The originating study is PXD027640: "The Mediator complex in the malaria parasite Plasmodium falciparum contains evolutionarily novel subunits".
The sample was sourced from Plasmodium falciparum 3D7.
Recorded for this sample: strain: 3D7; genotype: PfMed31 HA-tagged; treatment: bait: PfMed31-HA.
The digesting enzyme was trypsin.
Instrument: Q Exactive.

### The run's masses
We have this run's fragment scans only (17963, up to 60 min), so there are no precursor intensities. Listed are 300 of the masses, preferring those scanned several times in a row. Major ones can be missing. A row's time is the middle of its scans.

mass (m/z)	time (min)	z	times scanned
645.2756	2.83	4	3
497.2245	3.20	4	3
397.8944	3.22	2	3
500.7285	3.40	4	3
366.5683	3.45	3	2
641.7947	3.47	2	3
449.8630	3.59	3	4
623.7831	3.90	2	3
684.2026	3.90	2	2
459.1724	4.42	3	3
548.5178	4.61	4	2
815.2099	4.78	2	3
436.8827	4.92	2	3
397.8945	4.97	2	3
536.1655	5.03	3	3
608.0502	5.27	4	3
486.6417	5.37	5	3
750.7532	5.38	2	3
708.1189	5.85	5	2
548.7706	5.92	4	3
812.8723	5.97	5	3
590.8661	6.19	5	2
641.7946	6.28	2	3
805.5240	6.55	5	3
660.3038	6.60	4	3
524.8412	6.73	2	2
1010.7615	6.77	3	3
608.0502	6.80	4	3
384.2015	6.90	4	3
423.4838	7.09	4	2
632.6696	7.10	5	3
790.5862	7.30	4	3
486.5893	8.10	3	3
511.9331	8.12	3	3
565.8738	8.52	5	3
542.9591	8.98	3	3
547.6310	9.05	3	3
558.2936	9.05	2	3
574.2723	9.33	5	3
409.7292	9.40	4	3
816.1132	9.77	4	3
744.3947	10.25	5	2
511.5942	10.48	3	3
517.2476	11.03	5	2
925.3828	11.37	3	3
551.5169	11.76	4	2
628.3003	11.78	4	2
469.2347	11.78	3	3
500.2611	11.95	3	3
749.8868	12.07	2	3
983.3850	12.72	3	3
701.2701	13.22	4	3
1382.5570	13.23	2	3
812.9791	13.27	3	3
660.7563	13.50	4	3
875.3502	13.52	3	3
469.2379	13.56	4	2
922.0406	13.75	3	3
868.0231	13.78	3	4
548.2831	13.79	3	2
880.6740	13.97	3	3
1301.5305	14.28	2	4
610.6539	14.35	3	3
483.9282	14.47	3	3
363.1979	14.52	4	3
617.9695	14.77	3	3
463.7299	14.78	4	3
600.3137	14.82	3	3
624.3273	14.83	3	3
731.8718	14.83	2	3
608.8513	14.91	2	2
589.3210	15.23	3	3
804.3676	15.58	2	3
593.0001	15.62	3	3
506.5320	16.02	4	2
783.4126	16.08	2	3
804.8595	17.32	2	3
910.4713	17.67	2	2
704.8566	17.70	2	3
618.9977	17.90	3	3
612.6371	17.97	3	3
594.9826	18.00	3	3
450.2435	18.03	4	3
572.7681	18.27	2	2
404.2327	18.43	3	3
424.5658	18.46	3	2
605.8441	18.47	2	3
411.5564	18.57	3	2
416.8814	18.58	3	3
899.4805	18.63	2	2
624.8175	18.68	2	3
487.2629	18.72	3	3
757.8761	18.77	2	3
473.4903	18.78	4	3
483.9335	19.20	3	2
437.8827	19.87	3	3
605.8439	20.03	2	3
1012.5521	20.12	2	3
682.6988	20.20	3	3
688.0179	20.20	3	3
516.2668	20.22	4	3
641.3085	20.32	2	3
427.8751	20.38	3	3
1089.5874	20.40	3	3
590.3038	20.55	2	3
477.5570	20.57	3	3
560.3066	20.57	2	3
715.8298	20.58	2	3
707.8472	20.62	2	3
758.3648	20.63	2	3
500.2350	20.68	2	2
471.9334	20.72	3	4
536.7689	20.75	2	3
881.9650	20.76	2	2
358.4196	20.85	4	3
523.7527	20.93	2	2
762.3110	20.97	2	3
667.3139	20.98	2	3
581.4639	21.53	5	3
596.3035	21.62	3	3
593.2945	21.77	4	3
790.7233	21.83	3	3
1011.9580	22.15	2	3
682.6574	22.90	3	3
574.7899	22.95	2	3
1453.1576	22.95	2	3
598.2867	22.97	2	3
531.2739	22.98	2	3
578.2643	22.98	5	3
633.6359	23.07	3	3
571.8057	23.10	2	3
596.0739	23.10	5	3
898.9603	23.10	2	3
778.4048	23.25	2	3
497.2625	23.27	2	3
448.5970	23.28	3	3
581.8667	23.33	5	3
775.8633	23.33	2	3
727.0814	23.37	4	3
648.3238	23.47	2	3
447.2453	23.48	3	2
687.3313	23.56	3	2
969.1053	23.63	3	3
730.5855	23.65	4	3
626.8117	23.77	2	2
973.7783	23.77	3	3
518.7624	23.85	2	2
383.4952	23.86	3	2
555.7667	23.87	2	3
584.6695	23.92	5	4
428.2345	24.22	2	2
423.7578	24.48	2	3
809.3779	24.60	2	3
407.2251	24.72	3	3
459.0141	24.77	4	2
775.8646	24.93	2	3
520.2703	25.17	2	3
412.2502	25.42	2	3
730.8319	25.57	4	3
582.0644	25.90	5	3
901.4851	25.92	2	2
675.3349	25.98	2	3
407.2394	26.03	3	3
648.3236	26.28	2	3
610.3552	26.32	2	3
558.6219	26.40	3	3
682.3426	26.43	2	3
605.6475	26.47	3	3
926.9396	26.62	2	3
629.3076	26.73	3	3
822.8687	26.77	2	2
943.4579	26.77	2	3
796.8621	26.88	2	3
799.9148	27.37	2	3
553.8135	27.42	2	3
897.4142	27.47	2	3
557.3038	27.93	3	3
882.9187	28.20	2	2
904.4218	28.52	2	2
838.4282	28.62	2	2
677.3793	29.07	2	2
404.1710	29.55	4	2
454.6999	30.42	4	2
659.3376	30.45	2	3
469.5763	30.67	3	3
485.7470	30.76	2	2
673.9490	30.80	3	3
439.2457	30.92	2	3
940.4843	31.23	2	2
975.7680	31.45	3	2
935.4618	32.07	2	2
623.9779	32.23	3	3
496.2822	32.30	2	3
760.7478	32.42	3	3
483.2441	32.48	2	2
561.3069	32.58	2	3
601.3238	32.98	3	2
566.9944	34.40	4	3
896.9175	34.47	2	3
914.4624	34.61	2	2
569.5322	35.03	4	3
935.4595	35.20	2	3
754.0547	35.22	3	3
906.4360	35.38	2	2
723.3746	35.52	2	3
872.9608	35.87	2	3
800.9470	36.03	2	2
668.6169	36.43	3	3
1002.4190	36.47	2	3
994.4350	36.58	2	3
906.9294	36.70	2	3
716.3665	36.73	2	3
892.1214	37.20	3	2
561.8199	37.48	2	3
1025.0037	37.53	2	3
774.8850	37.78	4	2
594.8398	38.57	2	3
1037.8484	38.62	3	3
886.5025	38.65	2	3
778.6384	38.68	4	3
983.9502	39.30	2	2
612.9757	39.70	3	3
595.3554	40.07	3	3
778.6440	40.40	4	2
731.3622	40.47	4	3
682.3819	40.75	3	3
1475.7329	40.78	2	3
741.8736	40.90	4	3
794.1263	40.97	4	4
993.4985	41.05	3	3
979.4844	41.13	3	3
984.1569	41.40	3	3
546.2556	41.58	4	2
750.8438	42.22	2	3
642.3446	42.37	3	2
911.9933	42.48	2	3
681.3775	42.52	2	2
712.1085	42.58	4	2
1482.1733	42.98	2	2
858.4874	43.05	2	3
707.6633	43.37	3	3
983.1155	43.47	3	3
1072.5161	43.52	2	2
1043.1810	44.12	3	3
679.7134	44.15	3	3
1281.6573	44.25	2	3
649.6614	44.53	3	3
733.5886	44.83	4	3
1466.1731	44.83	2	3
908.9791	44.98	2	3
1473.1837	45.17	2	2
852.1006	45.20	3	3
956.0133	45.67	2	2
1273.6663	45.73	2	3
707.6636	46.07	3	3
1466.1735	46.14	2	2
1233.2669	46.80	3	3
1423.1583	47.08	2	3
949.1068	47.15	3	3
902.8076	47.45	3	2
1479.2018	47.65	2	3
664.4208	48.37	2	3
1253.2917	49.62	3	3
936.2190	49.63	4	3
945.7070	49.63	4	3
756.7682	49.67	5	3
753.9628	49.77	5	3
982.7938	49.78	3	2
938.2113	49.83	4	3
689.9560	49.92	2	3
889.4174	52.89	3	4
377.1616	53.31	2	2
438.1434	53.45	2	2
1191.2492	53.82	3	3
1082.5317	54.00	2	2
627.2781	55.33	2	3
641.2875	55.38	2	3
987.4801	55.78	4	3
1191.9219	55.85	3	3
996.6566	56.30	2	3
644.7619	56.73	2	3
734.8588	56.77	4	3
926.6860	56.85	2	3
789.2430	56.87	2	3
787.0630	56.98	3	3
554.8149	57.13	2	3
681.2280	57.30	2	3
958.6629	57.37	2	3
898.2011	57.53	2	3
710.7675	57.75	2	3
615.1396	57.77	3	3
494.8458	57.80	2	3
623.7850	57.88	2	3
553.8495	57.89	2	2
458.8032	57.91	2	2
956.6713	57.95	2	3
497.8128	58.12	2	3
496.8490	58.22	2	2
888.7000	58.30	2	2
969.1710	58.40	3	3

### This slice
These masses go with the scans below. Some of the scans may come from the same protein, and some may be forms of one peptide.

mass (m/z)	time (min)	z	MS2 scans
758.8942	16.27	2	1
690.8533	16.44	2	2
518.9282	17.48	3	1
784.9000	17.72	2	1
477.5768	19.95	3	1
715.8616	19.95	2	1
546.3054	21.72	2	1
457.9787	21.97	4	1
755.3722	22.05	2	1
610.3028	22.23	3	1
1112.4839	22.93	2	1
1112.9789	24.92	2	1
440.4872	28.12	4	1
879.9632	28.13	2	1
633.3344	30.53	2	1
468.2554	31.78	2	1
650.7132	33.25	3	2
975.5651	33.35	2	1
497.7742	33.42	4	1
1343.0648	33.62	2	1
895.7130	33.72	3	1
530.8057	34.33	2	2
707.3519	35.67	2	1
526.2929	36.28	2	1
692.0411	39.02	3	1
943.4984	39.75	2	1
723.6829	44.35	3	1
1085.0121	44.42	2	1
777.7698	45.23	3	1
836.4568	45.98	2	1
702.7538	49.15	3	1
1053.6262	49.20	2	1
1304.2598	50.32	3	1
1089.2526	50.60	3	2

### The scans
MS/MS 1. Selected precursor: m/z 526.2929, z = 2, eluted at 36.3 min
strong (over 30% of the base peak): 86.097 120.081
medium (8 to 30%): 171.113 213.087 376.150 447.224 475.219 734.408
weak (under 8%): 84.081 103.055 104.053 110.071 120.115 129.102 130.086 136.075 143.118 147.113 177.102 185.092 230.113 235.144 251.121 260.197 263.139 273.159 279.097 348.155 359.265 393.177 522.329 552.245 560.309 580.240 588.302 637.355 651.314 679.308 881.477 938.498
Candidates, best first: {"IGFPDYVIK": "99%"}
Fragment annotation:
  84.08 imm. K-NH3
  86.10 imm. L/I
  120.08 imm. F
  129.10 y1-H2O
  130.09 y1-NH3
  136.08 imm. Y
  143.12 a2
  147.11 y1
  171.11 b2
  185.09 PD-CO internal
  213.09 PD internal
  235.14 YV-CO internal
  260.20 y2
  263.14 YV internal
  279.10 DY internal
  359.27 y3
  376.15 PDY internal
  475.22 PDYV internal
  522.33 y4
  588.30 PDYVI internal
  637.36 y5
  734.41 y6
  881.48 y7
  938.50 y8

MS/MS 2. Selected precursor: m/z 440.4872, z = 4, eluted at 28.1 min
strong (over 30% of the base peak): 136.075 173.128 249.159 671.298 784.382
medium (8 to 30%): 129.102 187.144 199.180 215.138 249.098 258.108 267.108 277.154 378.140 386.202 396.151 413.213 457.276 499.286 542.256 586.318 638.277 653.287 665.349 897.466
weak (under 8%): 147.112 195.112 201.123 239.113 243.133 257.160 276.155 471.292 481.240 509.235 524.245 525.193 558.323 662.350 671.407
Candidates, best first: {"SIKQEIYLLEEHEK": "99%"}
Fragment annotation:
  129.10 y1-H2O
  136.08 imm. Y
  147.11 y1
  173.13 a2
  201.12 b2
  215.14 EI-CO internal
  239.11 EH-CO internal
  243.13 EI internal
  249.10 EH-H2O internal
  249.16 IY-CO internal
  257.16 KQ internal
  258.11 QE internal
  267.11 EH internal
  276.16 y2
  277.15 IY internal
  378.14 EEH-H2O internal
  386.20 KQE internal
  396.15 EEH internal
  413.21 y3
  457.28 b4
  499.29 IKQE internal
  509.24 LEEH internal
  524.25 y4-H2O
  525.19 EEHE internal
  542.26 y4
  558.32 a5
  586.32 b5
  653.29 y5-H2O
  665.35 b11-NH3 2+
  671.30 y5
  784.38 y6
  897.47 y7

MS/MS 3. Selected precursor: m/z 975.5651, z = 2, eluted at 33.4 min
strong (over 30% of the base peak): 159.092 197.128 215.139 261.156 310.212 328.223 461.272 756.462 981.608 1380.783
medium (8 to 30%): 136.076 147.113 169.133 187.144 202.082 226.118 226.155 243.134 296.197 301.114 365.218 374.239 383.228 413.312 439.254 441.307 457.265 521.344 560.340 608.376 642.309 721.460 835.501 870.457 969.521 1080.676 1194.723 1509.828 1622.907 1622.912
Candidates, best first: {"ITILEGENVPKPVVSINK": "99%"}
Fragment annotation:
  147.11 y1
  187.14 a2
  197.13 b2-H2O
  215.14 b2
  226.16 PK internal
  243.13 LE internal
  261.16 y2
  296.20 PVV internal
  301.11 GEN internal
  310.21 b3-H2O
  328.22 b3
  374.24 y3
  383.23 PVVS internal
  413.31 a4
  441.31 b4
  457.27 TILE internal
  461.27 y4
  521.34 PKPVV internal
  560.34 y5
  608.38 PKPVVS internal
  756.46 y7
  870.46 b8
  969.52 b9
  981.61 y9
  1080.68 y10
  1194.72 y11
  1380.78 y13
  1509.83 y14
  1622.91 y15

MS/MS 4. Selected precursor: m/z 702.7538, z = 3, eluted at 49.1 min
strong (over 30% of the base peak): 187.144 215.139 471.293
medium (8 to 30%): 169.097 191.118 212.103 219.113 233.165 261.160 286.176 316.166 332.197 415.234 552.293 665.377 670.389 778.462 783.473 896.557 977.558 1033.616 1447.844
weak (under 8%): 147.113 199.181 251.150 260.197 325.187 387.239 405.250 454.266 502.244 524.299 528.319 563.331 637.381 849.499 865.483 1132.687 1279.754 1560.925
Candidates, best first: {"TLAFILPAFVHILAQPNLK": "99%"}
Fragment annotation:
  147.11 y1
  169.10 PA internal
  187.14 a2
  191.12 AF-CO internal
  212.10 PN internal
  215.14 b2
  219.11 AF internal
  233.17 FI-CO internal
  251.15 HI internal
  260.20 y2
  261.16 FI internal
  286.18 b3
  316.17 PAF internal
  325.19 PNL internal
  332.20 LAF internal
  415.23 b4-H2O
  454.27 y4-NH3
  471.29 y4
  528.32 b5-H2O
  552.29 PAFVH internal
  665.38 PAFVHI internal
  670.39 y6
  783.47 y7
  896.56 y8
  1033.62 y9
  1132.69 y10
  1279.75 y11
  1447.84 y13
  1560.93 y14

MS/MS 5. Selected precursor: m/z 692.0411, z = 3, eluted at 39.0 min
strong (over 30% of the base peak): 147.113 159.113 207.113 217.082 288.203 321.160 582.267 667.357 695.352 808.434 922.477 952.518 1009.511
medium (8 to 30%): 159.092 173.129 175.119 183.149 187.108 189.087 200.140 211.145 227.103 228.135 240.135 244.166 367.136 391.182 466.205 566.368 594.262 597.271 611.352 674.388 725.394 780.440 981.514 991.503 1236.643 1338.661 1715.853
Candidates, best first: {"DRYFLINSLNINHDVIK": "99%"}
Fragment annotation:
  147.11 y1
  367.14 NHD internal
  466.21 NHDV internal
  582.27 b4
  611.35 y5
  667.36 a5
  695.35 b5
  725.39 y6
  780.44 a6
  808.43 b6
  922.48 b7
  952.52 y8
  981.51 a8
  991.50 b8-H2O
  1009.51 b8
  1236.64 b10
  1715.85 b14

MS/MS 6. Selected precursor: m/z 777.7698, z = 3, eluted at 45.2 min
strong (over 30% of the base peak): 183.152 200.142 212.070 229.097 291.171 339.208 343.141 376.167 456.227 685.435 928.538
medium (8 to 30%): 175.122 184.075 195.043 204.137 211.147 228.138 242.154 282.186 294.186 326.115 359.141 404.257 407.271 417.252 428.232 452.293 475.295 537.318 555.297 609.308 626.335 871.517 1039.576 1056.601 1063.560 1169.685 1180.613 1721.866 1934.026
Candidates, best first: {"NNNIVAPTPIQIQGWPIALSGK": "90%"}
Fragment annotation:
  183.15 PI-CO internal
  200.14 NI-CO internal
  204.14 y2
  211.15 PI internal
  212.07 b2-NH3
  228.14 NI internal
  229.10 b2
  242.15 IQ internal
  282.19 PIA internal
  291.17 y3
  326.12 b3-NH3
  339.21 PIQ internal
  343.14 b3
  404.26 y4
  428.23 a4
  452.29 PIQI internal
  456.23 b4
  475.30 y5
  555.30 b5
  609.31 b6-NH3
  626.34 b6
  685.44 y7
  871.52 y8
  928.54 y9
  1039.58 y10-NH3
  1056.60 y10
  1169.69 y11

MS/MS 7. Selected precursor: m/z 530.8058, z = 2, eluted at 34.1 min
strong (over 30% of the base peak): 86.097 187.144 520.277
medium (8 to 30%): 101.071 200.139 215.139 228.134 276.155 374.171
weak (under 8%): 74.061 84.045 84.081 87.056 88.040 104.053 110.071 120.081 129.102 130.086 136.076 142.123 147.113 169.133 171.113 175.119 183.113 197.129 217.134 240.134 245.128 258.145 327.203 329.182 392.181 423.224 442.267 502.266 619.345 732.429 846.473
Candidates, best first: {"TINLVPFEK": "99%"}
Fragment annotation:
  74.06 a1
  84.05 imm. E-H2O
  84.08 imm. K-NH3
  86.10 imm. L/I
  87.06 imm. N
  120.08 imm. F
  129.10 y1-H2O
  130.09 y1-NH3
  147.11 y1
  187.14 a2
  197.13 b2-H2O
  200.14 IN-CO internal
  215.14 b2
  217.13 PF-CO internal
  228.13 IN internal
  245.13 PF internal
  258.15 y2-H2O
  276.16 y2
  327.20 NLV internal
  329.18 b3
  374.17 PFE internal
  423.22 y3
  442.27 b4
  502.27 y4-H2O
  520.28 y4
  619.35 y5
  732.43 y6
  846.47 y7

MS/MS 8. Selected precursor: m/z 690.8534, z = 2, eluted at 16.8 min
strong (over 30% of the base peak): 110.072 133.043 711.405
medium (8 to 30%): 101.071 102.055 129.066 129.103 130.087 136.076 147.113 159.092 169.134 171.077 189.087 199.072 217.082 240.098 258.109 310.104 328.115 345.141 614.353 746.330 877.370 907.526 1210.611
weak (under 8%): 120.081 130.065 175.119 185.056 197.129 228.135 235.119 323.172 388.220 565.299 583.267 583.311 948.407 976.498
Candidates, best first: {"ESEQPVPPQLEK": "90%"}
Fragment annotation:
  101.07 imm. Q
  102.06 a1
  129.10 y1-H2O
  130.09 y1-NH3
  147.11 y1
  189.09 a2
  199.07 b2-H2O
  217.08 b2
  323.17 PPQ internal
  328.12 b3-H2O
  345.14 SEQ internal
  565.30 PPQLE internal
  614.35 y5
  711.41 y6
  907.53 y8
Probable co-eluting peptide: SEDTAMYFC[Carbamidomethyl]TR (2+), giving y1 175.12, y4 583.27, y5 746.33, y6 877.37, y7 948.41

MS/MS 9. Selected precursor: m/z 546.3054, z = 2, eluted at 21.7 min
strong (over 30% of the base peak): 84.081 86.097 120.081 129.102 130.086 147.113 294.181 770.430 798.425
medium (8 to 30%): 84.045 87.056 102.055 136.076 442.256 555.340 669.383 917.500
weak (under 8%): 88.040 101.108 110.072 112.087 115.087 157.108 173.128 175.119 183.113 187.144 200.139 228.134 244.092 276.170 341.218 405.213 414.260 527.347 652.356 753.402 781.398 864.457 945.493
Candidates, best first: {"RWVLNEFK": "99%"}
Fragment annotation:
  84.05 imm. E-H2O
  84.08 imm. K-NH3
  86.10 imm. L/I
  87.06 imm. N
  101.11 imm. K
  102.06 imm. E
  112.09 imm. R-NH3
  120.08 imm. F
  129.10 y1-H2O
  130.09 y1-NH3
  147.11 y1
  200.14 LN-CO internal
  228.13 LN internal
  244.09 NE internal
  276.17 y2-H2O
  294.18 y2
  405.21 y3-H2O
  414.26 a3
  442.26 b3
  527.35 a4
  555.34 b4
  652.36 b5-NH3
  669.38 b5
  770.43 a6
  781.40 b6-NH3
  798.43 b6
  917.50 a7
  945.49 b7

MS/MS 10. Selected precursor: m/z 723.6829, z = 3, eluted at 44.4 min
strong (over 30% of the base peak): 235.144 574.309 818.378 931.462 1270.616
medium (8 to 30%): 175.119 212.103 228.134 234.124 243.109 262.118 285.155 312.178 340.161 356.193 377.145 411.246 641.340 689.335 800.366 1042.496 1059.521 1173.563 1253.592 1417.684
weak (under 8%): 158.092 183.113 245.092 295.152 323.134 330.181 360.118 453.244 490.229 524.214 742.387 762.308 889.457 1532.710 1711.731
Candidates, best first: {"YVINFDFPNQIEDYVHR": "99%"}
Fragment annotation:
  158.09 y1-NH3
  175.12 y1
  212.10 PN internal
  228.13 IN internal
  234.12 NF-CO internal
  235.14 a2
  243.11 NQ internal
  262.12 NF internal
  295.15 y2-NH3
  312.18 y2
  340.16 PNQ internal
  356.19 NQI internal
  377.15 NFD internal
  411.25 y3
  453.24 PNQI internal
  490.23 INFD internal
  524.21 NFDF internal
  574.31 y4
  689.34 y5
  800.37 y6-H2O
  818.38 y6
  931.46 y7
  1042.50 y8-NH3
  1059.52 y8
  1173.56 y9
  1253.59 y10-NH3
  1270.62 y10
  1417.68 y11
  1532.71 y12

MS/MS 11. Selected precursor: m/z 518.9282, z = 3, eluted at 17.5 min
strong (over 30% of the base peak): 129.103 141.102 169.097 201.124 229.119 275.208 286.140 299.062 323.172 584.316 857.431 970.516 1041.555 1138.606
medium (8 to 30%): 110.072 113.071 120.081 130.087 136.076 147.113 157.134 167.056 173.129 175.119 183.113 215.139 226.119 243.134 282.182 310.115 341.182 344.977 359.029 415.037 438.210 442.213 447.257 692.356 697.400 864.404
Candidates, best first: {"LDGMPALC[Carbamidomethyl]IHGDKK": "99%"}
Fragment annotation:
  110.07 imm. H
  129.10 y1-H2O
  130.09 y1-NH3
  141.10 PA-CO internal
  147.11 y1
  169.10 PA internal
  201.12 a2
  229.12 b2
  275.21 y2
  282.18 PAL internal
  286.14 b3
  310.12 HGD internal
  438.21 HGDK internal
  442.21 PALC[Carbamidomethyl] internal
  447.26 y4
  584.32 y5
  692.36 PALC[Carbamidomethyl]IH internal
  697.40 y6
  857.43 y7
  970.52 y8
  1041.56 y9
  1138.61 y10

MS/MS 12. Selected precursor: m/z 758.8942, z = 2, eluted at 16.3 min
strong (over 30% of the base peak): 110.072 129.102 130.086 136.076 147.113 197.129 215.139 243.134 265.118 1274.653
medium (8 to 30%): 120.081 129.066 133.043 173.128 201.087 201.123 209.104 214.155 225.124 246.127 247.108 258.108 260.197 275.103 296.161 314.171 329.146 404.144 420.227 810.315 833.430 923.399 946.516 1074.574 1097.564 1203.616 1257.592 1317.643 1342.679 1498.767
Candidates, best first: {"ELAEQIRQEC[Carbamidomethyl]IK": "99%"}
Fragment annotation:
  129.10 y1-H2O
  130.09 y1-NH3
  133.04 imm. C(cam)
  147.11 y1
  201.09 AE internal
  215.14 a2
  225.12 b2-H2O
  243.13 b2
  258.11 EQ internal
  260.20 y2
  296.16 b3-H2O
  314.17 b3
  329.15 AEQ internal
  420.23 y3
  833.43 y6
  946.52 y7
  1074.57 y8
  1097.56 b9
  1203.62 y9
  1257.59 b10
  1274.65 y10

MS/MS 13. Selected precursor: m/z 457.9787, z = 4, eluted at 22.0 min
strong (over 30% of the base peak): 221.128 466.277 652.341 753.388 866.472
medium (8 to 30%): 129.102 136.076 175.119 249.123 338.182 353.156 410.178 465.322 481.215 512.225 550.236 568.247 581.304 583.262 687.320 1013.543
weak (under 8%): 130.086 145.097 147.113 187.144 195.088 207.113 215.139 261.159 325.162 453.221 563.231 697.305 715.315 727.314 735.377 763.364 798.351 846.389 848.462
Candidates, best first: {"AGSHGASFTFLTADKYR": "99%"}
Fragment annotation:
  136.08 imm. Y
  175.12 y1
  187.14 LT-CO internal
  195.09 HG internal
  215.14 LT internal
  221.13 FT-CO internal
  249.12 FT internal
  261.16 FL internal
  325.16 a4
  338.18 y2
  353.16 b4
  410.18 b5
  453.22 a6
  466.28 y3
  481.22 b6
  550.24 b7-H2O
  568.25 b7
  581.30 y4
  652.34 y5
  687.32 a8
  697.31 b8-H2O
  715.32 b8
  735.38 y6-H2O
  753.39 y6
  798.35 b9-H2O
  848.46 y7-H2O
  866.47 y7
  1013.54 y8

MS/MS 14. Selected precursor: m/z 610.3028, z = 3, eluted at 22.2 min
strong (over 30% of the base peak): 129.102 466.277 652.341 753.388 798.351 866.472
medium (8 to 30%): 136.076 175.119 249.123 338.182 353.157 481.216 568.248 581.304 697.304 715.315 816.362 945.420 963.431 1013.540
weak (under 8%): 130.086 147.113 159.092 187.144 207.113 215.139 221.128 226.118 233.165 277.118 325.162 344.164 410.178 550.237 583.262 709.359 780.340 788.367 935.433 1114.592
Same neutral mass as scan 13, at another charge and at about the same time. The peaks in common include that scan's y1, y2, y3, y4, y5, y6, y7 and y8.
Candidates, best first: {"AGSHGASFTFLTADKYR": "99%"}
Fragment annotation:
  136.08 imm. Y
  175.12 y1
  187.14 LT-CO internal
  215.14 LT internal
  221.13 FT-CO internal
  249.12 FT internal
  325.16 a4
  338.18 y2
  353.16 b4
  410.18 b5
  466.28 y3
  481.22 b6
  550.24 b7-H2O
  568.25 b7
  581.30 y4
  652.34 y5
  697.30 b8-H2O
  715.32 b8
  753.39 y6
  788.37 a9
  798.35 b9-H2O
  816.36 b9
  866.47 y7
  935.43 a10
  945.42 b10-H2O
  963.43 b10
  1013.54 y8
  1114.59 y9

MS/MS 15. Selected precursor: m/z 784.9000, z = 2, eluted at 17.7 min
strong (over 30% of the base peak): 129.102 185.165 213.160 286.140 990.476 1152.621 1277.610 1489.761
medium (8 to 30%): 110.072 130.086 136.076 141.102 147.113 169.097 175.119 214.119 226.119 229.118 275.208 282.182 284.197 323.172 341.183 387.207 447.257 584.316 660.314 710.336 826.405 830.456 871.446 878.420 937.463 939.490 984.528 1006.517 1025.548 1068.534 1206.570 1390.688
Compared with scan 11, this peptide measures about 14.02 Da heavier. Recurring here: scan 11's b2, b3, y1, y2, y4 and y5. Moved by the same mass: scan 11's y7 to 871.45, y8 to 984.53, y10 to 1152.62.
Candidates, best first: {"LDGMPALC[Propionamide]IHGDKK": "75%"}
Fragment annotation:
  110.07 imm. H
  129.10 y1-H2O
  130.09 y1-NH3
  147.11 y1
  229.12 b2
  275.21 y2
  282.18 PAL internal
  286.14 b3
  447.26 y4
  584.32 y5
  871.45 y7
  984.53 y8
  1152.62 y10

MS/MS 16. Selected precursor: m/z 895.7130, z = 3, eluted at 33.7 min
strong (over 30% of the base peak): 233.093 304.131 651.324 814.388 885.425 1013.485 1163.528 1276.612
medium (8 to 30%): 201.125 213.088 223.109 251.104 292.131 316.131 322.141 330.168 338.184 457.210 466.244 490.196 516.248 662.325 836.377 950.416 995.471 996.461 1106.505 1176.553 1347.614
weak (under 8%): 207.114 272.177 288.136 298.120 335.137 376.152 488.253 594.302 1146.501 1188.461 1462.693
Candidates, best first: {"YSAYPDYNNSYGNYQAYGQQYR": "99%"}
Fragment annotation:
  213.09 PD internal
  223.11 a2
  233.09 b2-H2O
  251.10 b2
  292.13 YQ internal
  304.13 b3-H2O
  322.14 b3
  335.14 YGN internal
  338.18 y2
  376.15 YPD internal
  466.24 y3
  490.20 PDYN internal
  594.30 y4
  651.32 y5
  814.39 y6
  885.43 y7
  996.46 y8-NH3
  1013.49 y8
  1176.55 y9
  1347.61 y11

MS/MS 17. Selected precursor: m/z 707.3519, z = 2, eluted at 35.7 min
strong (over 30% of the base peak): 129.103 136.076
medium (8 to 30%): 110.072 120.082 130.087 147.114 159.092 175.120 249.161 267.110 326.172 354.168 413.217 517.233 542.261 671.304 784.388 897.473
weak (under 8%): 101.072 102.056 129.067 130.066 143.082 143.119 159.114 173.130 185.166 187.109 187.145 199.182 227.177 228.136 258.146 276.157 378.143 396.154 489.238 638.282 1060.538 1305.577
Against scan 2, the neutral mass is about 345.23 Da lighter. The peaks in common include that scan's y1, y2, y3, y4, y5, y6 and y7.
Candidates, best first: {"[Gln->pyro-Glu]-QEIYLLEEHEK": "90%"}
Fragment annotation:
  101.07 imm. Q
  102.06 imm. E
  110.07 imm. H
  129.10 y1-H2O
  130.09 y1-NH3
  136.08 imm. Y
  147.11 y1
  199.18 LL-CO internal
  227.18 LL internal
  258.15 y2-H2O
  267.11 EH internal
  276.16 y2
  326.17 a3
  354.17 b3
  378.14 EEH-H2O internal
  396.15 EEH internal
  413.22 y3
  489.24 a4
  517.23 b4
  542.26 y4
  671.30 y5
  784.39 y6
  897.47 y7
  1060.54 y8

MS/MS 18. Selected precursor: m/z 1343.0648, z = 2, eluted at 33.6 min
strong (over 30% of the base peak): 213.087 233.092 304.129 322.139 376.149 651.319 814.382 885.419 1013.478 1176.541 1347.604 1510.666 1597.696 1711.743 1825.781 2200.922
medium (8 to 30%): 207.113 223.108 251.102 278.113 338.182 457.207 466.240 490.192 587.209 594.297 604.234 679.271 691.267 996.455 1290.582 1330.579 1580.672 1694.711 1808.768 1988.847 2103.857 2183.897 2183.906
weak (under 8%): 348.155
The same neutral mass as scan 16, at another charge and at about the same time. The peaks in common include scan 16's y3, y4, y5, y6, y7, y8, y9 and y11.
Candidates, best first: {"YSAYPDYNNSYGNYQAYGQQYR": "99%"}
Fragment annotation:
  213.09 PD internal
  223.11 a2
  233.09 b2-H2O
  251.10 b2
  278.11 YN internal
  304.13 b3-H2O
  322.14 b3
  338.18 y2
  376.15 YPD internal
  466.24 y3
  490.19 PDYN internal
  594.30 y4
  604.23 PDYNN internal
  651.32 y5
  679.27 b6-H2O
  691.27 PDYNNS internal
  814.38 y6
  885.42 y7
  996.46 y8-NH3
  1013.48 y8
  1176.54 y9
  1290.58 y10
  1330.58 y11-NH3
  1347.60 y11
  1510.67 y12
  1580.67 y13-NH3
  1597.70 y13
  1694.71 y14-NH3
  1711.74 y14
  1808.77 y15-NH3
  1825.78 y15
  1988.85 y16
  2103.86 y17
  2183.91 y18-NH3
  2200.92 y18

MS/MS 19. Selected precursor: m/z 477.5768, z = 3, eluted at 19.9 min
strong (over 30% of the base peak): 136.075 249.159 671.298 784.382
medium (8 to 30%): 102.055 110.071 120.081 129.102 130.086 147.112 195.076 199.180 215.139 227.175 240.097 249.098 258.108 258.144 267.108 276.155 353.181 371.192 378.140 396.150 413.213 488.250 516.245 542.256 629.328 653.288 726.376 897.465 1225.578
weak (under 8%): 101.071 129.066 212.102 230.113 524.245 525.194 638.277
Against scan 17, this peptide measures about 17.02 Da heavier. Shared peaks include that scan's y1, y2, y3, y4, y5, y6 and y7. Shifted by that mass: scan 17's b3 to 371.19.
Candidates, best first: {"QEIYLLEEHEK": "99%"}
Fragment annotation:
  101.07 a1
  102.06 imm. E
  110.07 imm. H
  129.10 y1-H2O
  130.09 y1-NH3
  136.08 imm. Y
  147.11 y1
  199.18 LL-CO internal
  227.18 LL internal
  230.11 a2
  240.10 b2-H2O
  249.10 EH-H2O internal
  258.11 b2
  258.14 y2-H2O
  267.11 EH internal
  276.16 y2
  353.18 b3-H2O
  371.19 b3
  378.14 EEH-H2O internal
  396.15 EEH internal
  413.21 y3
  516.25 b4-H2O
  524.25 y4-H2O
  525.19 EEHE internal
  542.26 y4
  629.33 b5-H2O
  653.29 y5-H2O
  671.30 y5
  784.38 y6
  897.47 y7

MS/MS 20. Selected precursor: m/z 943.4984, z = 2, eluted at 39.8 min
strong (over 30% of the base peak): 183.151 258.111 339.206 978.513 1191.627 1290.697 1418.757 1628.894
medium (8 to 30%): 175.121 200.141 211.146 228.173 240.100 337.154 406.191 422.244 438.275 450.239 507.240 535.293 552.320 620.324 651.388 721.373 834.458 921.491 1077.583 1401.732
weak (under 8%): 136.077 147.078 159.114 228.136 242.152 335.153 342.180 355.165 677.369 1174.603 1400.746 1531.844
Candidates, best first: {"EQPIQVNVGSLTLTAC[Carbamidomethyl]R": "90%"}
Fragment annotation:
  175.12 y1
  183.15 PI-CO internal
  200.14 QV-CO internal
  211.15 PI internal
  228.14 QV internal
  240.10 b2-H2O
  242.15 IQ internal
  258.11 b2
  335.15 y2
  337.15 b3-H2O
  339.21 QPI internal
  342.18 QVN internal
  355.17 b3
  406.19 y3
  438.28 PIQV internal
  450.24 b4-H2O
  507.24 y4
  552.32 PIQVN internal
  620.32 y5
  651.39 PIQVNV internal
  677.37 b6-H2O
  721.37 y6
  834.46 y7
  921.49 y8
  978.51 y9
  1077.58 y10
  1174.60 y11-NH3
  1191.63 y11
  1290.70 y12
  1400.75 y13-H2O
  1401.73 y13-NH3
  1418.76 y13
  1531.84 y14
  1628.89 y15

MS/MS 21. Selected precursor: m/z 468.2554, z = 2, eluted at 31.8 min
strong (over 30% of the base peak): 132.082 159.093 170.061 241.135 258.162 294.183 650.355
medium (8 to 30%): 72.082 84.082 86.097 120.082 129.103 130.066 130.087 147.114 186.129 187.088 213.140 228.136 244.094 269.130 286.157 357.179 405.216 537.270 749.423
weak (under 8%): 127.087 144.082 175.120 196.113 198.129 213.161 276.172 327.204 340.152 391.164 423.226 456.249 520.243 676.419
Relative to scan 9, the neutral mass is about 156.10 Da lighter. Shared peaks include scan 9's y1 and y2. Moved by the same mass: scan 9's b3 to 286.16 (b2 here).
Candidates, best first: {"WVLNEFK": "90%"}
Fragment annotation:
  72.08 imm. V
  84.08 imm. K-NH3
  86.10 imm. L/I
  120.08 imm. F
  129.10 y1-H2O
  130.09 y1-NH3
  147.11 y1
  159.09 imm. W
  213.16 VL internal
  228.14 LN internal
  244.09 NE internal
  258.16 a2
  276.17 y2-H2O
  286.16 b2
  294.18 y2
  327.20 VLN internal
  357.18 LNE internal
  391.16 NEF internal
  405.22 y3-H2O
  423.23 y3
  456.25 VLNE internal
  520.24 y4-NH3
  537.27 y4
  650.36 y5
  749.42 y6

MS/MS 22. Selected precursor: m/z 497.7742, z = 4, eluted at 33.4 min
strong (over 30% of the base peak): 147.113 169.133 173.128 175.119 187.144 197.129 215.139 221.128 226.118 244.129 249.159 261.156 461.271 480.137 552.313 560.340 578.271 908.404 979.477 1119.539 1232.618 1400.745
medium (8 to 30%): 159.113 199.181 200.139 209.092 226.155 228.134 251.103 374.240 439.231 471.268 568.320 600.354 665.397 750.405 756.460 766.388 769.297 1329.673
Against scan 3, this peptide measures about 37.95 Da heavier. Recurring here: that scan's b2, y1, y2, y3, y4, y5 and y7. Moved by the same mass: scan 3's b8 to 908.40.
Candidates, best first: {"ITILEGENVPKPVVSINK + a calcium ion in place of two protons (+37.947 Da) (site open)": "90%"}
Fragment annotation:
  147.11 y1
  187.14 a2
  197.13 b2-H2O
  200.14 IN-CO internal
  215.14 b2
  226.16 PK internal
  228.13 IN internal
  244.13 y2-NH3
  261.16 y2
  374.24 y3
  461.27 y4
  560.34 y5
  756.46 y7
  908.40 b8
  1232.62 b11
  1329.67 b12

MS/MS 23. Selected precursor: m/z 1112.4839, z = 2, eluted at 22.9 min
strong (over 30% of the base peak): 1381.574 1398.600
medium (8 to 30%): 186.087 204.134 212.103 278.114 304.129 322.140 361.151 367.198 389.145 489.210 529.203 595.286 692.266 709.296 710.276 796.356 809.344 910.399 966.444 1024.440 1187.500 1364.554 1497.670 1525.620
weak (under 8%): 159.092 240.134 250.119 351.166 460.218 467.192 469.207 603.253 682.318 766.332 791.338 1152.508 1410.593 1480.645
Candidates, best first: {"ANYGTGYVPNYNNNSNNYGK": "99%"}
Fragment annotation:
  186.09 b2
  204.13 y2
  212.10 PN internal
  250.12 NY-CO internal
  278.11 NY internal
  304.13 YGT-H2O internal
  322.14 YGT internal
  367.20 y3
  389.15 b4-NH3
  489.21 b5-H2O
  595.29 y5
  603.25 PNYNN internal
  682.32 y6
  709.30 b7-H2O
  710.28 b7-NH3
  796.36 y7
  809.34 b8-NH3
  910.40 y8
  1024.44 y9
  1187.50 y10
  1381.57 y12-NH3
  1398.60 y12
  1410.59 b13-H2O
  1480.65 y13-NH3
  1497.67 y13
  1525.62 b14-NH3

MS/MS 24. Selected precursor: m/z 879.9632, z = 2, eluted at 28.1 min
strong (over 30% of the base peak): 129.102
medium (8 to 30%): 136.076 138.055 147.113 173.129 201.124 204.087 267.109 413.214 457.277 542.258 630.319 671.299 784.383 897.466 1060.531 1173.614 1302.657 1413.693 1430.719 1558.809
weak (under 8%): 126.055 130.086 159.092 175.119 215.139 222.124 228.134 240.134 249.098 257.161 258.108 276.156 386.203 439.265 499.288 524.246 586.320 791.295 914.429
The same neutral mass as scan 2, at another charge and at about the same time. Shared peaks include scan 2's b5, y1, y2, y3, y4, y5, y6 and y7.
Candidates, best first: {"SIKQEIYLLEEHEK": "99%"}
Fragment annotation:
  129.10 y1-H2O
  130.09 y1-NH3
  136.08 imm. Y
  147.11 y1
  173.13 a2
  201.12 b2
  249.10 EH-H2O internal
  257.16 KQ internal
  258.11 QE internal
  267.11 EH internal
  276.16 y2
  386.20 KQE internal
  413.21 y3
  439.27 b4-H2O
  457.28 b4
  499.29 IKQE internal
  524.25 y4-H2O
  542.26 y4
  586.32 b5
  671.30 y5
  784.38 y6
  897.47 y7
  1060.53 y8
  1173.61 y9
  1302.66 y10
  1413.69 y11-NH3
  1430.72 y11
  1558.81 y12

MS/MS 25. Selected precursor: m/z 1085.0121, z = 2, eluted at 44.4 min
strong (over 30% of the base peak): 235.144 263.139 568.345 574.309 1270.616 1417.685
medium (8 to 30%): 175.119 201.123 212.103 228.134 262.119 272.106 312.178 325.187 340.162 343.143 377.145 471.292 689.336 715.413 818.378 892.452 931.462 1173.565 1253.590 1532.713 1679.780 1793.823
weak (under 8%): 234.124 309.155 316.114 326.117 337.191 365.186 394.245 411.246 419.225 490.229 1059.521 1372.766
Same neutral mass as scan 10, in a different charge state and at about the same time. Shared peaks include scan 10's y5, y6, y7, y8, y9, y10, y11 and y12.
Candidates, best first: {"YVINFDFPNQIEDYVHR": "90%"}
Fragment annotation:
  175.12 y1
  212.10 PN internal
  228.13 IN internal
  234.12 NF-CO internal
  235.14 a2
  262.12 NF internal
  263.14 b2
  312.18 y2
  340.16 PNQ internal
  377.15 NFD internal
  411.25 y3
  490.23 INFD internal
  574.31 y4
  689.34 y5
  818.38 y6
  931.46 y7
  1059.52 y8
  1173.57 y9
  1253.59 y10-NH3
  1270.62 y10
  1417.69 y11
  1532.71 y12
  1679.78 y13
  1793.82 y14

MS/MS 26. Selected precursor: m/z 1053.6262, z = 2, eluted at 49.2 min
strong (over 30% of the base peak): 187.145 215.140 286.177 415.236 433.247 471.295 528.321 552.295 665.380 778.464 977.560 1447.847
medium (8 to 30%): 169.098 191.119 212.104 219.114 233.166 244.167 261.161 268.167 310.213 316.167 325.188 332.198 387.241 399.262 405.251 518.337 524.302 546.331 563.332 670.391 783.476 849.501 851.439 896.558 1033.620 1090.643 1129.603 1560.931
The same neutral mass as scan 4, in a different charge state and at about the same time. The peaks in common include that scan's b3, y4, y6, y7, y8, y9, y13 and y14.
Candidates, best first: {"TLAFILPAFVHILAQPNLK": "99%"}
Fragment annotation:
  169.10 PA internal
  187.15 a2
  191.12 AF-CO internal
  212.10 PN internal
  215.14 b2
  219.11 AF internal
  233.17 FI-CO internal
  261.16 FI internal
  268.17 b3-H2O
  286.18 b3
  316.17 PAF internal
  325.19 PNL internal
  332.20 LAF internal
  405.25 a4
  415.24 b4-H2O
  433.25 b4
  471.30 y4
  518.34 a5
  528.32 b5-H2O
  546.33 b5
  552.30 PAFVH internal
  665.38 PAFVHI internal
  670.39 y6
  783.48 y7
  896.56 y8
  1033.62 y9
  1447.85 y13
  1560.93 y14

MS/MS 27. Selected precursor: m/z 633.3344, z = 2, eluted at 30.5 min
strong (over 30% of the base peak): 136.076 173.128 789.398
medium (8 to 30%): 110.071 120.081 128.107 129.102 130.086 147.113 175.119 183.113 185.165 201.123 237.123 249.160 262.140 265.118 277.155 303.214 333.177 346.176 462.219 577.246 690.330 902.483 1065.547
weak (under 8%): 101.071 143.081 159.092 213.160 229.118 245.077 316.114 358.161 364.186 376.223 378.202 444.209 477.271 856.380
Candidates, best first: {"VTYLVLDEADK": "99%"}
Fragment annotation:
  129.10 y1-H2O
  130.09 y1-NH3
  136.08 imm. Y
  147.11 y1
  173.13 a2
  183.11 b2-H2O
  185.17 LV-CO internal
  201.12 b2
  213.16 LV internal
  229.12 LD internal
  237.12 TY-CO internal
  245.08 DE internal
  249.16 YL-CO internal
  262.14 y2
  265.12 TY internal
  277.16 YL internal
  316.11 DEA internal
  333.18 y3
  346.18 b3-H2O
  358.16 LDE internal
  364.19 b3
  376.22 YLV internal
  378.20 TYL internal
  444.21 y4-H2O
  462.22 y4
  477.27 b4
  577.25 y5
  690.33 y6
  789.40 y7
  902.48 y8
  1065.55 y9

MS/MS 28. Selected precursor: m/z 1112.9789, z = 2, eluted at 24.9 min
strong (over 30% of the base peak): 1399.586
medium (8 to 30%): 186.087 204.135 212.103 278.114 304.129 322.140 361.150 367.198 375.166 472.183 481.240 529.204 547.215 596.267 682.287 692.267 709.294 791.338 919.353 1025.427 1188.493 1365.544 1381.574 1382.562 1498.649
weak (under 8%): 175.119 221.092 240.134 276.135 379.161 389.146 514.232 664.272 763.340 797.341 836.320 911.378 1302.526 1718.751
Relative to scan 23, this peptide measures about 0.99 Da heavier. Recurring here: that scan's b2, y2 and y3. Moved by the same mass: that scan's y5 to 596.27, y7 to 797.34, y8 to 911.38, y9 to 1025.43, y10 to 1188.49.
Candidates, best first: {"ANYGTGYVPNYNNNSN[Deamidated]NYGK": "95%"}
Fragment annotation:
  186.09 b2
  204.14 y2
  212.10 PN internal
  221.09 YG internal
  278.11 NY internal
  304.13 YGT-H2O internal
  322.14 YGT internal
  367.20 y3
  375.17 PNY internal
  379.16 YGTG internal
  389.15 b4-NH3
  481.24 y4
  547.22 b6-NH3
  596.27 y5
  709.29 b7-H2O
  797.34 y7
  911.38 y8
  1025.43 y9
  1188.49 y10
  1302.53 y11
  1381.57 y12-H2O
  1382.56 y12-NH3
  1399.59 y12
  1498.65 y13
  1718.75 y15

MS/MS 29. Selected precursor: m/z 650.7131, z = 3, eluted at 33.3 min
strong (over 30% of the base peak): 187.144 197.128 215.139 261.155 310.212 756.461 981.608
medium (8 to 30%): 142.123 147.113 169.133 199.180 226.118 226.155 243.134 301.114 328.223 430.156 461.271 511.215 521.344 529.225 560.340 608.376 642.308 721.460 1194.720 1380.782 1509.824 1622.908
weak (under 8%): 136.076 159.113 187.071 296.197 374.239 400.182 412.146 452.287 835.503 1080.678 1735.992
The same neutral mass as scan 3, at another charge and at about the same time. Shared peaks include scan 3's y5, y7, y9, y10, y11, y13, y14 and y15.
Candidates, best first: {"ITILEGENVPKPVVSINK": "99%"}
Fragment annotation:
  147.11 y1
  187.07 EG internal
  187.14 a2
  197.13 b2-H2O
  215.14 b2
  226.16 PK internal
  243.13 LE internal
  261.16 y2
  296.20 PVV internal
  301.11 GEN internal
  310.21 b3-H2O
  328.22 b3
  374.24 y3
  400.18 GENV internal
  430.16 EGEN internal
  461.27 y4
  521.34 PKPVV internal
  560.34 y5
  608.38 PKPVVS internal
  756.46 y7
  981.61 y9
  1080.68 y10
  1194.72 y11
  1380.78 y13
  1509.82 y14
  1622.91 y15
  1735.99 y16

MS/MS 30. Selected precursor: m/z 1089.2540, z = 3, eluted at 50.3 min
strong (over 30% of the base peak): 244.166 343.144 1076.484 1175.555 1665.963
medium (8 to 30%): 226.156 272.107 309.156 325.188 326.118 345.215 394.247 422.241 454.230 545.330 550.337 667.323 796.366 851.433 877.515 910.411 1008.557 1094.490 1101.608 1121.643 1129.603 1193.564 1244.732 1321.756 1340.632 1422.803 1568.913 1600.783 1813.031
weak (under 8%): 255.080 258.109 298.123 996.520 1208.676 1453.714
Candidates, best first: no confident match

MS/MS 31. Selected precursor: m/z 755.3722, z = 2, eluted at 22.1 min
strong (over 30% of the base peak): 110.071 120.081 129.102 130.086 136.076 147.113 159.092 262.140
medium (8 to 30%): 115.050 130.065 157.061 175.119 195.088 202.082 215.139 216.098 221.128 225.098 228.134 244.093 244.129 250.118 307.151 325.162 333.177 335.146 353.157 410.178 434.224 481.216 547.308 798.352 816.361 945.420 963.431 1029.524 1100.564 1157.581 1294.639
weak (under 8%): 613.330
Against scan 13, the neutral mass is about 319.16 Da lighter. Shared peaks include that scan's b4, b5 and b6. Moved by the same mass: that scan's y4 to 262.14 (y2 here), y5 to 333.18 (y3 here), y6 to 434.22 (y4 here), y7 to 547.31 (y5 here).
Candidates, best first: {"AGSHGASFTFLTADK": "99%"}
Fragment annotation:
  110.07 imm. H
  120.08 imm. F
  129.10 y1-H2O
  130.09 y1-NH3
  147.11 y1
  195.09 HG internal
  215.14 LT internal
  216.10 b3
  225.10 SH internal
  244.13 y2-H2O
  262.14 y2
  325.16 a4
  333.18 y3
  335.15 b4-H2O
  353.16 b4
  410.18 b5
  434.22 y4
  481.22 b6
  547.31 y5
  798.35 b9-H2O
  816.36 b9
  945.42 b10-H2O
  963.43 b10
  1029.52 y9
  1100.56 y10
  1157.58 y11
  1294.64 y12

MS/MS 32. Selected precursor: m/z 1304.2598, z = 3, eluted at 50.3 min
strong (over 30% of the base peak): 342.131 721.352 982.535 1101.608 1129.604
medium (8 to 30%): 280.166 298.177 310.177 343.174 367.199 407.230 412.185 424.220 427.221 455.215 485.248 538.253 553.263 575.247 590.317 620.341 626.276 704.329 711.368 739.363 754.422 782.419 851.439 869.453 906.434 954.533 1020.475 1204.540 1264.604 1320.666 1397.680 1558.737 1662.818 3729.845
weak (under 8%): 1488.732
Candidates, best first: none found

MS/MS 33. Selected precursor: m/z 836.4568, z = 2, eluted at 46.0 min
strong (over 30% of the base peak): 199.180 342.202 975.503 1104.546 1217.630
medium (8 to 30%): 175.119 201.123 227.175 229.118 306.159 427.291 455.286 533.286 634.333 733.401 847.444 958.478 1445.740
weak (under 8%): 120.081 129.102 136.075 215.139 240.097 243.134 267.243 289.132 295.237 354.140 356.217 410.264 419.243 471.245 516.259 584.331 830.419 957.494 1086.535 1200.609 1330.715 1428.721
Candidates, best first: {"LIDLLEQNVTNLMR": "99%"}
Fragment annotation:
  175.12 y1
  199.18 a2
  201.12 VT internal
  215.14 LE-CO internal
  227.18 b2
  229.12 ID internal
  243.13 LE internal
  289.13 y2-NH3
  306.16 y2
  342.20 b3
  356.22 LLE internal
  419.24 y3
  427.29 a4
  455.29 b4
  471.25 DLLE internal
  516.26 y4-NH3
  533.29 y4
  634.33 y5
  733.40 y6
  830.42 y7-NH3
  847.44 y7
  957.49 y8-H2O
  958.48 y8-NH3
  975.50 y8
  1086.54 y9-H2O
  1104.55 y9
  1200.61 y10-NH3
  1217.63 y10
  1330.72 y11
  1428.72 y12-NH3
  1445.74 y12

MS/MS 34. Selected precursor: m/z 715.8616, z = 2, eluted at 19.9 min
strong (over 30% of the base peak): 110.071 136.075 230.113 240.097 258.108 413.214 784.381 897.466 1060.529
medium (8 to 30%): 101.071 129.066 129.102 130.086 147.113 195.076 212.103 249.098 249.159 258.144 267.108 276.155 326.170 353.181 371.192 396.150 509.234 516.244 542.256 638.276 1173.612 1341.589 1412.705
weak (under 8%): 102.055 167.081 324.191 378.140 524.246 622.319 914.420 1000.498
The same neutral mass as scan 19, in a different charge state and at about the same time. The peaks in common include that scan's b2, b3, y1, y2, y3, y4, y6 and y7.
Candidates, best first: {"QEIYLLEEHEK": "99%"}
Fragment annotation:
  101.07 a1
  102.06 imm. E
  110.07 imm. H
  129.10 y1-H2O
  130.09 y1-NH3
  136.08 imm. Y
  147.11 y1
  230.11 a2
  240.10 b2-H2O
  249.10 EH-H2O internal
  258.11 b2
  258.14 y2-H2O
  267.11 EH internal
  276.16 y2
  353.18 b3-H2O
  371.19 b3
  378.14 EEH-H2O internal
  396.15 EEH internal
  413.21 y3
  509.23 LEEH internal
  516.24 b4-H2O
  524.25 y4-H2O
  542.26 y4
  784.38 y6
  897.47 y7
  1000.50 b8-H2O
  1060.53 y8
  1173.61 y9

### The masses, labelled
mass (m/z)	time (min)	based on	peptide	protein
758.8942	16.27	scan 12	ELAEQIRQEC[Carbamidomethyl]IK	RNA helicase (Q8IL13)
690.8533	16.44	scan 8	ESEQPVPPQLEK	RNA helicase (Q8IL13)
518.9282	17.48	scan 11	LDGMPALC[Carbamidomethyl]IHGDKK	RNA helicase (Q8IL13)
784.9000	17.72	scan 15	LDGMPALC[Propionamide]IHGDKK (uncertain)	RNA helicase (Q8IL13), if the peptide is right
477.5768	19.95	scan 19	QEIYLLEEHEK	RNA helicase (Q8IL13)
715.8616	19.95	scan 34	QEIYLLEEHEK	RNA helicase (Q8IL13)
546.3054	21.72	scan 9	RWVLNEFK	RNA helicase (Q8IL13)
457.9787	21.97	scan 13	AGSHGASFTFLTADKYR	RNA helicase (Q8IL13)
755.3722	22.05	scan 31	AGSHGASFTFLTADK	RNA helicase (Q8IL13)
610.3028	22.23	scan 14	AGSHGASFTFLTADKYR	RNA helicase (Q8IL13)
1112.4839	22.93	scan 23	ANYGTGYVPNYNNNSNNYGK	RNA helicase (Q8IL13)
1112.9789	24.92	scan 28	ANYGTGYVPNYNNNSN[Deamidated]NYGK	RNA helicase (Q8IL13)
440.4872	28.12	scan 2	SIKQEIYLLEEHEK	RNA helicase (Q8IL13)
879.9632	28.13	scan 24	SIKQEIYLLEEHEK	RNA helicase (Q8IL13)
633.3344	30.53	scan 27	VTYLVLDEADK	RNA helicase (Q8IL13)
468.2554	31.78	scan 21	WVLNEFK	RNA helicase (Q8IL13)
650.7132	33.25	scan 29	ITILEGENVPKPVVSINK	RNA helicase (Q8IL13)
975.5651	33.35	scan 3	ITILEGENVPKPVVSINK	RNA helicase (Q8IL13)
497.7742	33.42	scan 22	ITILEGENVPKPVVSINK and a calcium ion in place of two protons (+37.947 Da), position not fixed by the fragments	RNA helicase (Q8IL13)
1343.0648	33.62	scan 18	YSAYPDYNNSYGNYQAYGQQYR	RNA helicase (Q8IL13)
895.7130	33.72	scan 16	YSAYPDYNNSYGNYQAYGQQYR	RNA helicase (Q8IL13)
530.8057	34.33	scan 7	TINLVPFEK	RNA helicase (Q8IL13)
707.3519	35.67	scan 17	[Gln->pyro-Glu]-QEIYLLEEHEK	RNA helicase (Q8IL13)
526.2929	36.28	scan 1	IGFPDYVIK	RNA helicase (Q8IL13)
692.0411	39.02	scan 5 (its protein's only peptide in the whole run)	DRYFLINSLNINHDVIK	Protein phosphatase PPM6, putative (Q8IEM2) (rests on one peptide)
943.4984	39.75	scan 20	EQPIQVNVGSLTLTAC[Carbamidomethyl]R	RNA helicase (Q8IL13)
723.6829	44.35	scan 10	YVINFDFPNQIEDYVHR	RNA helicase (Q8IL13)
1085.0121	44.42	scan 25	YVINFDFPNQIEDYVHR	RNA helicase (Q8IL13)
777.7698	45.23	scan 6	NNNIVAPTPIQIQGWPIALSGK	RNA helicase (Q8IL13)
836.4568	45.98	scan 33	LIDLLEQNVTNLMR	RNA helicase (Q8IL13)
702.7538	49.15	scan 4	TLAFILPAFVHILAQPNLK	RNA helicase (Q8IL13)
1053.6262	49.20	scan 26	TLAFILPAFVHILAQPNLK	RNA helicase (Q8IL13)
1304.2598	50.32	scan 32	unlabelled	-
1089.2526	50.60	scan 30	unlabelled	-

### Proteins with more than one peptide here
- Scans 1, 2, 3, 4, 6, 7, 8, 9, 10, 11, 12, 13, 14, 16, 17, 18, 19, 20, 21, 22, 23, 24, 25, 26, 27, 28, 29, 31, 33 and 34: 20 peptides of RNA helicase (PF3D7_1445900, Q8IL13). These scans cover residues 16-57, 66-74, 100-126, 130-151, 164-182, 197-208, 247-271, 315-345, 382-395, 400-407, 431-447, 454-470 and 481-492 of its 527 residues. Scan 15 may belong here too.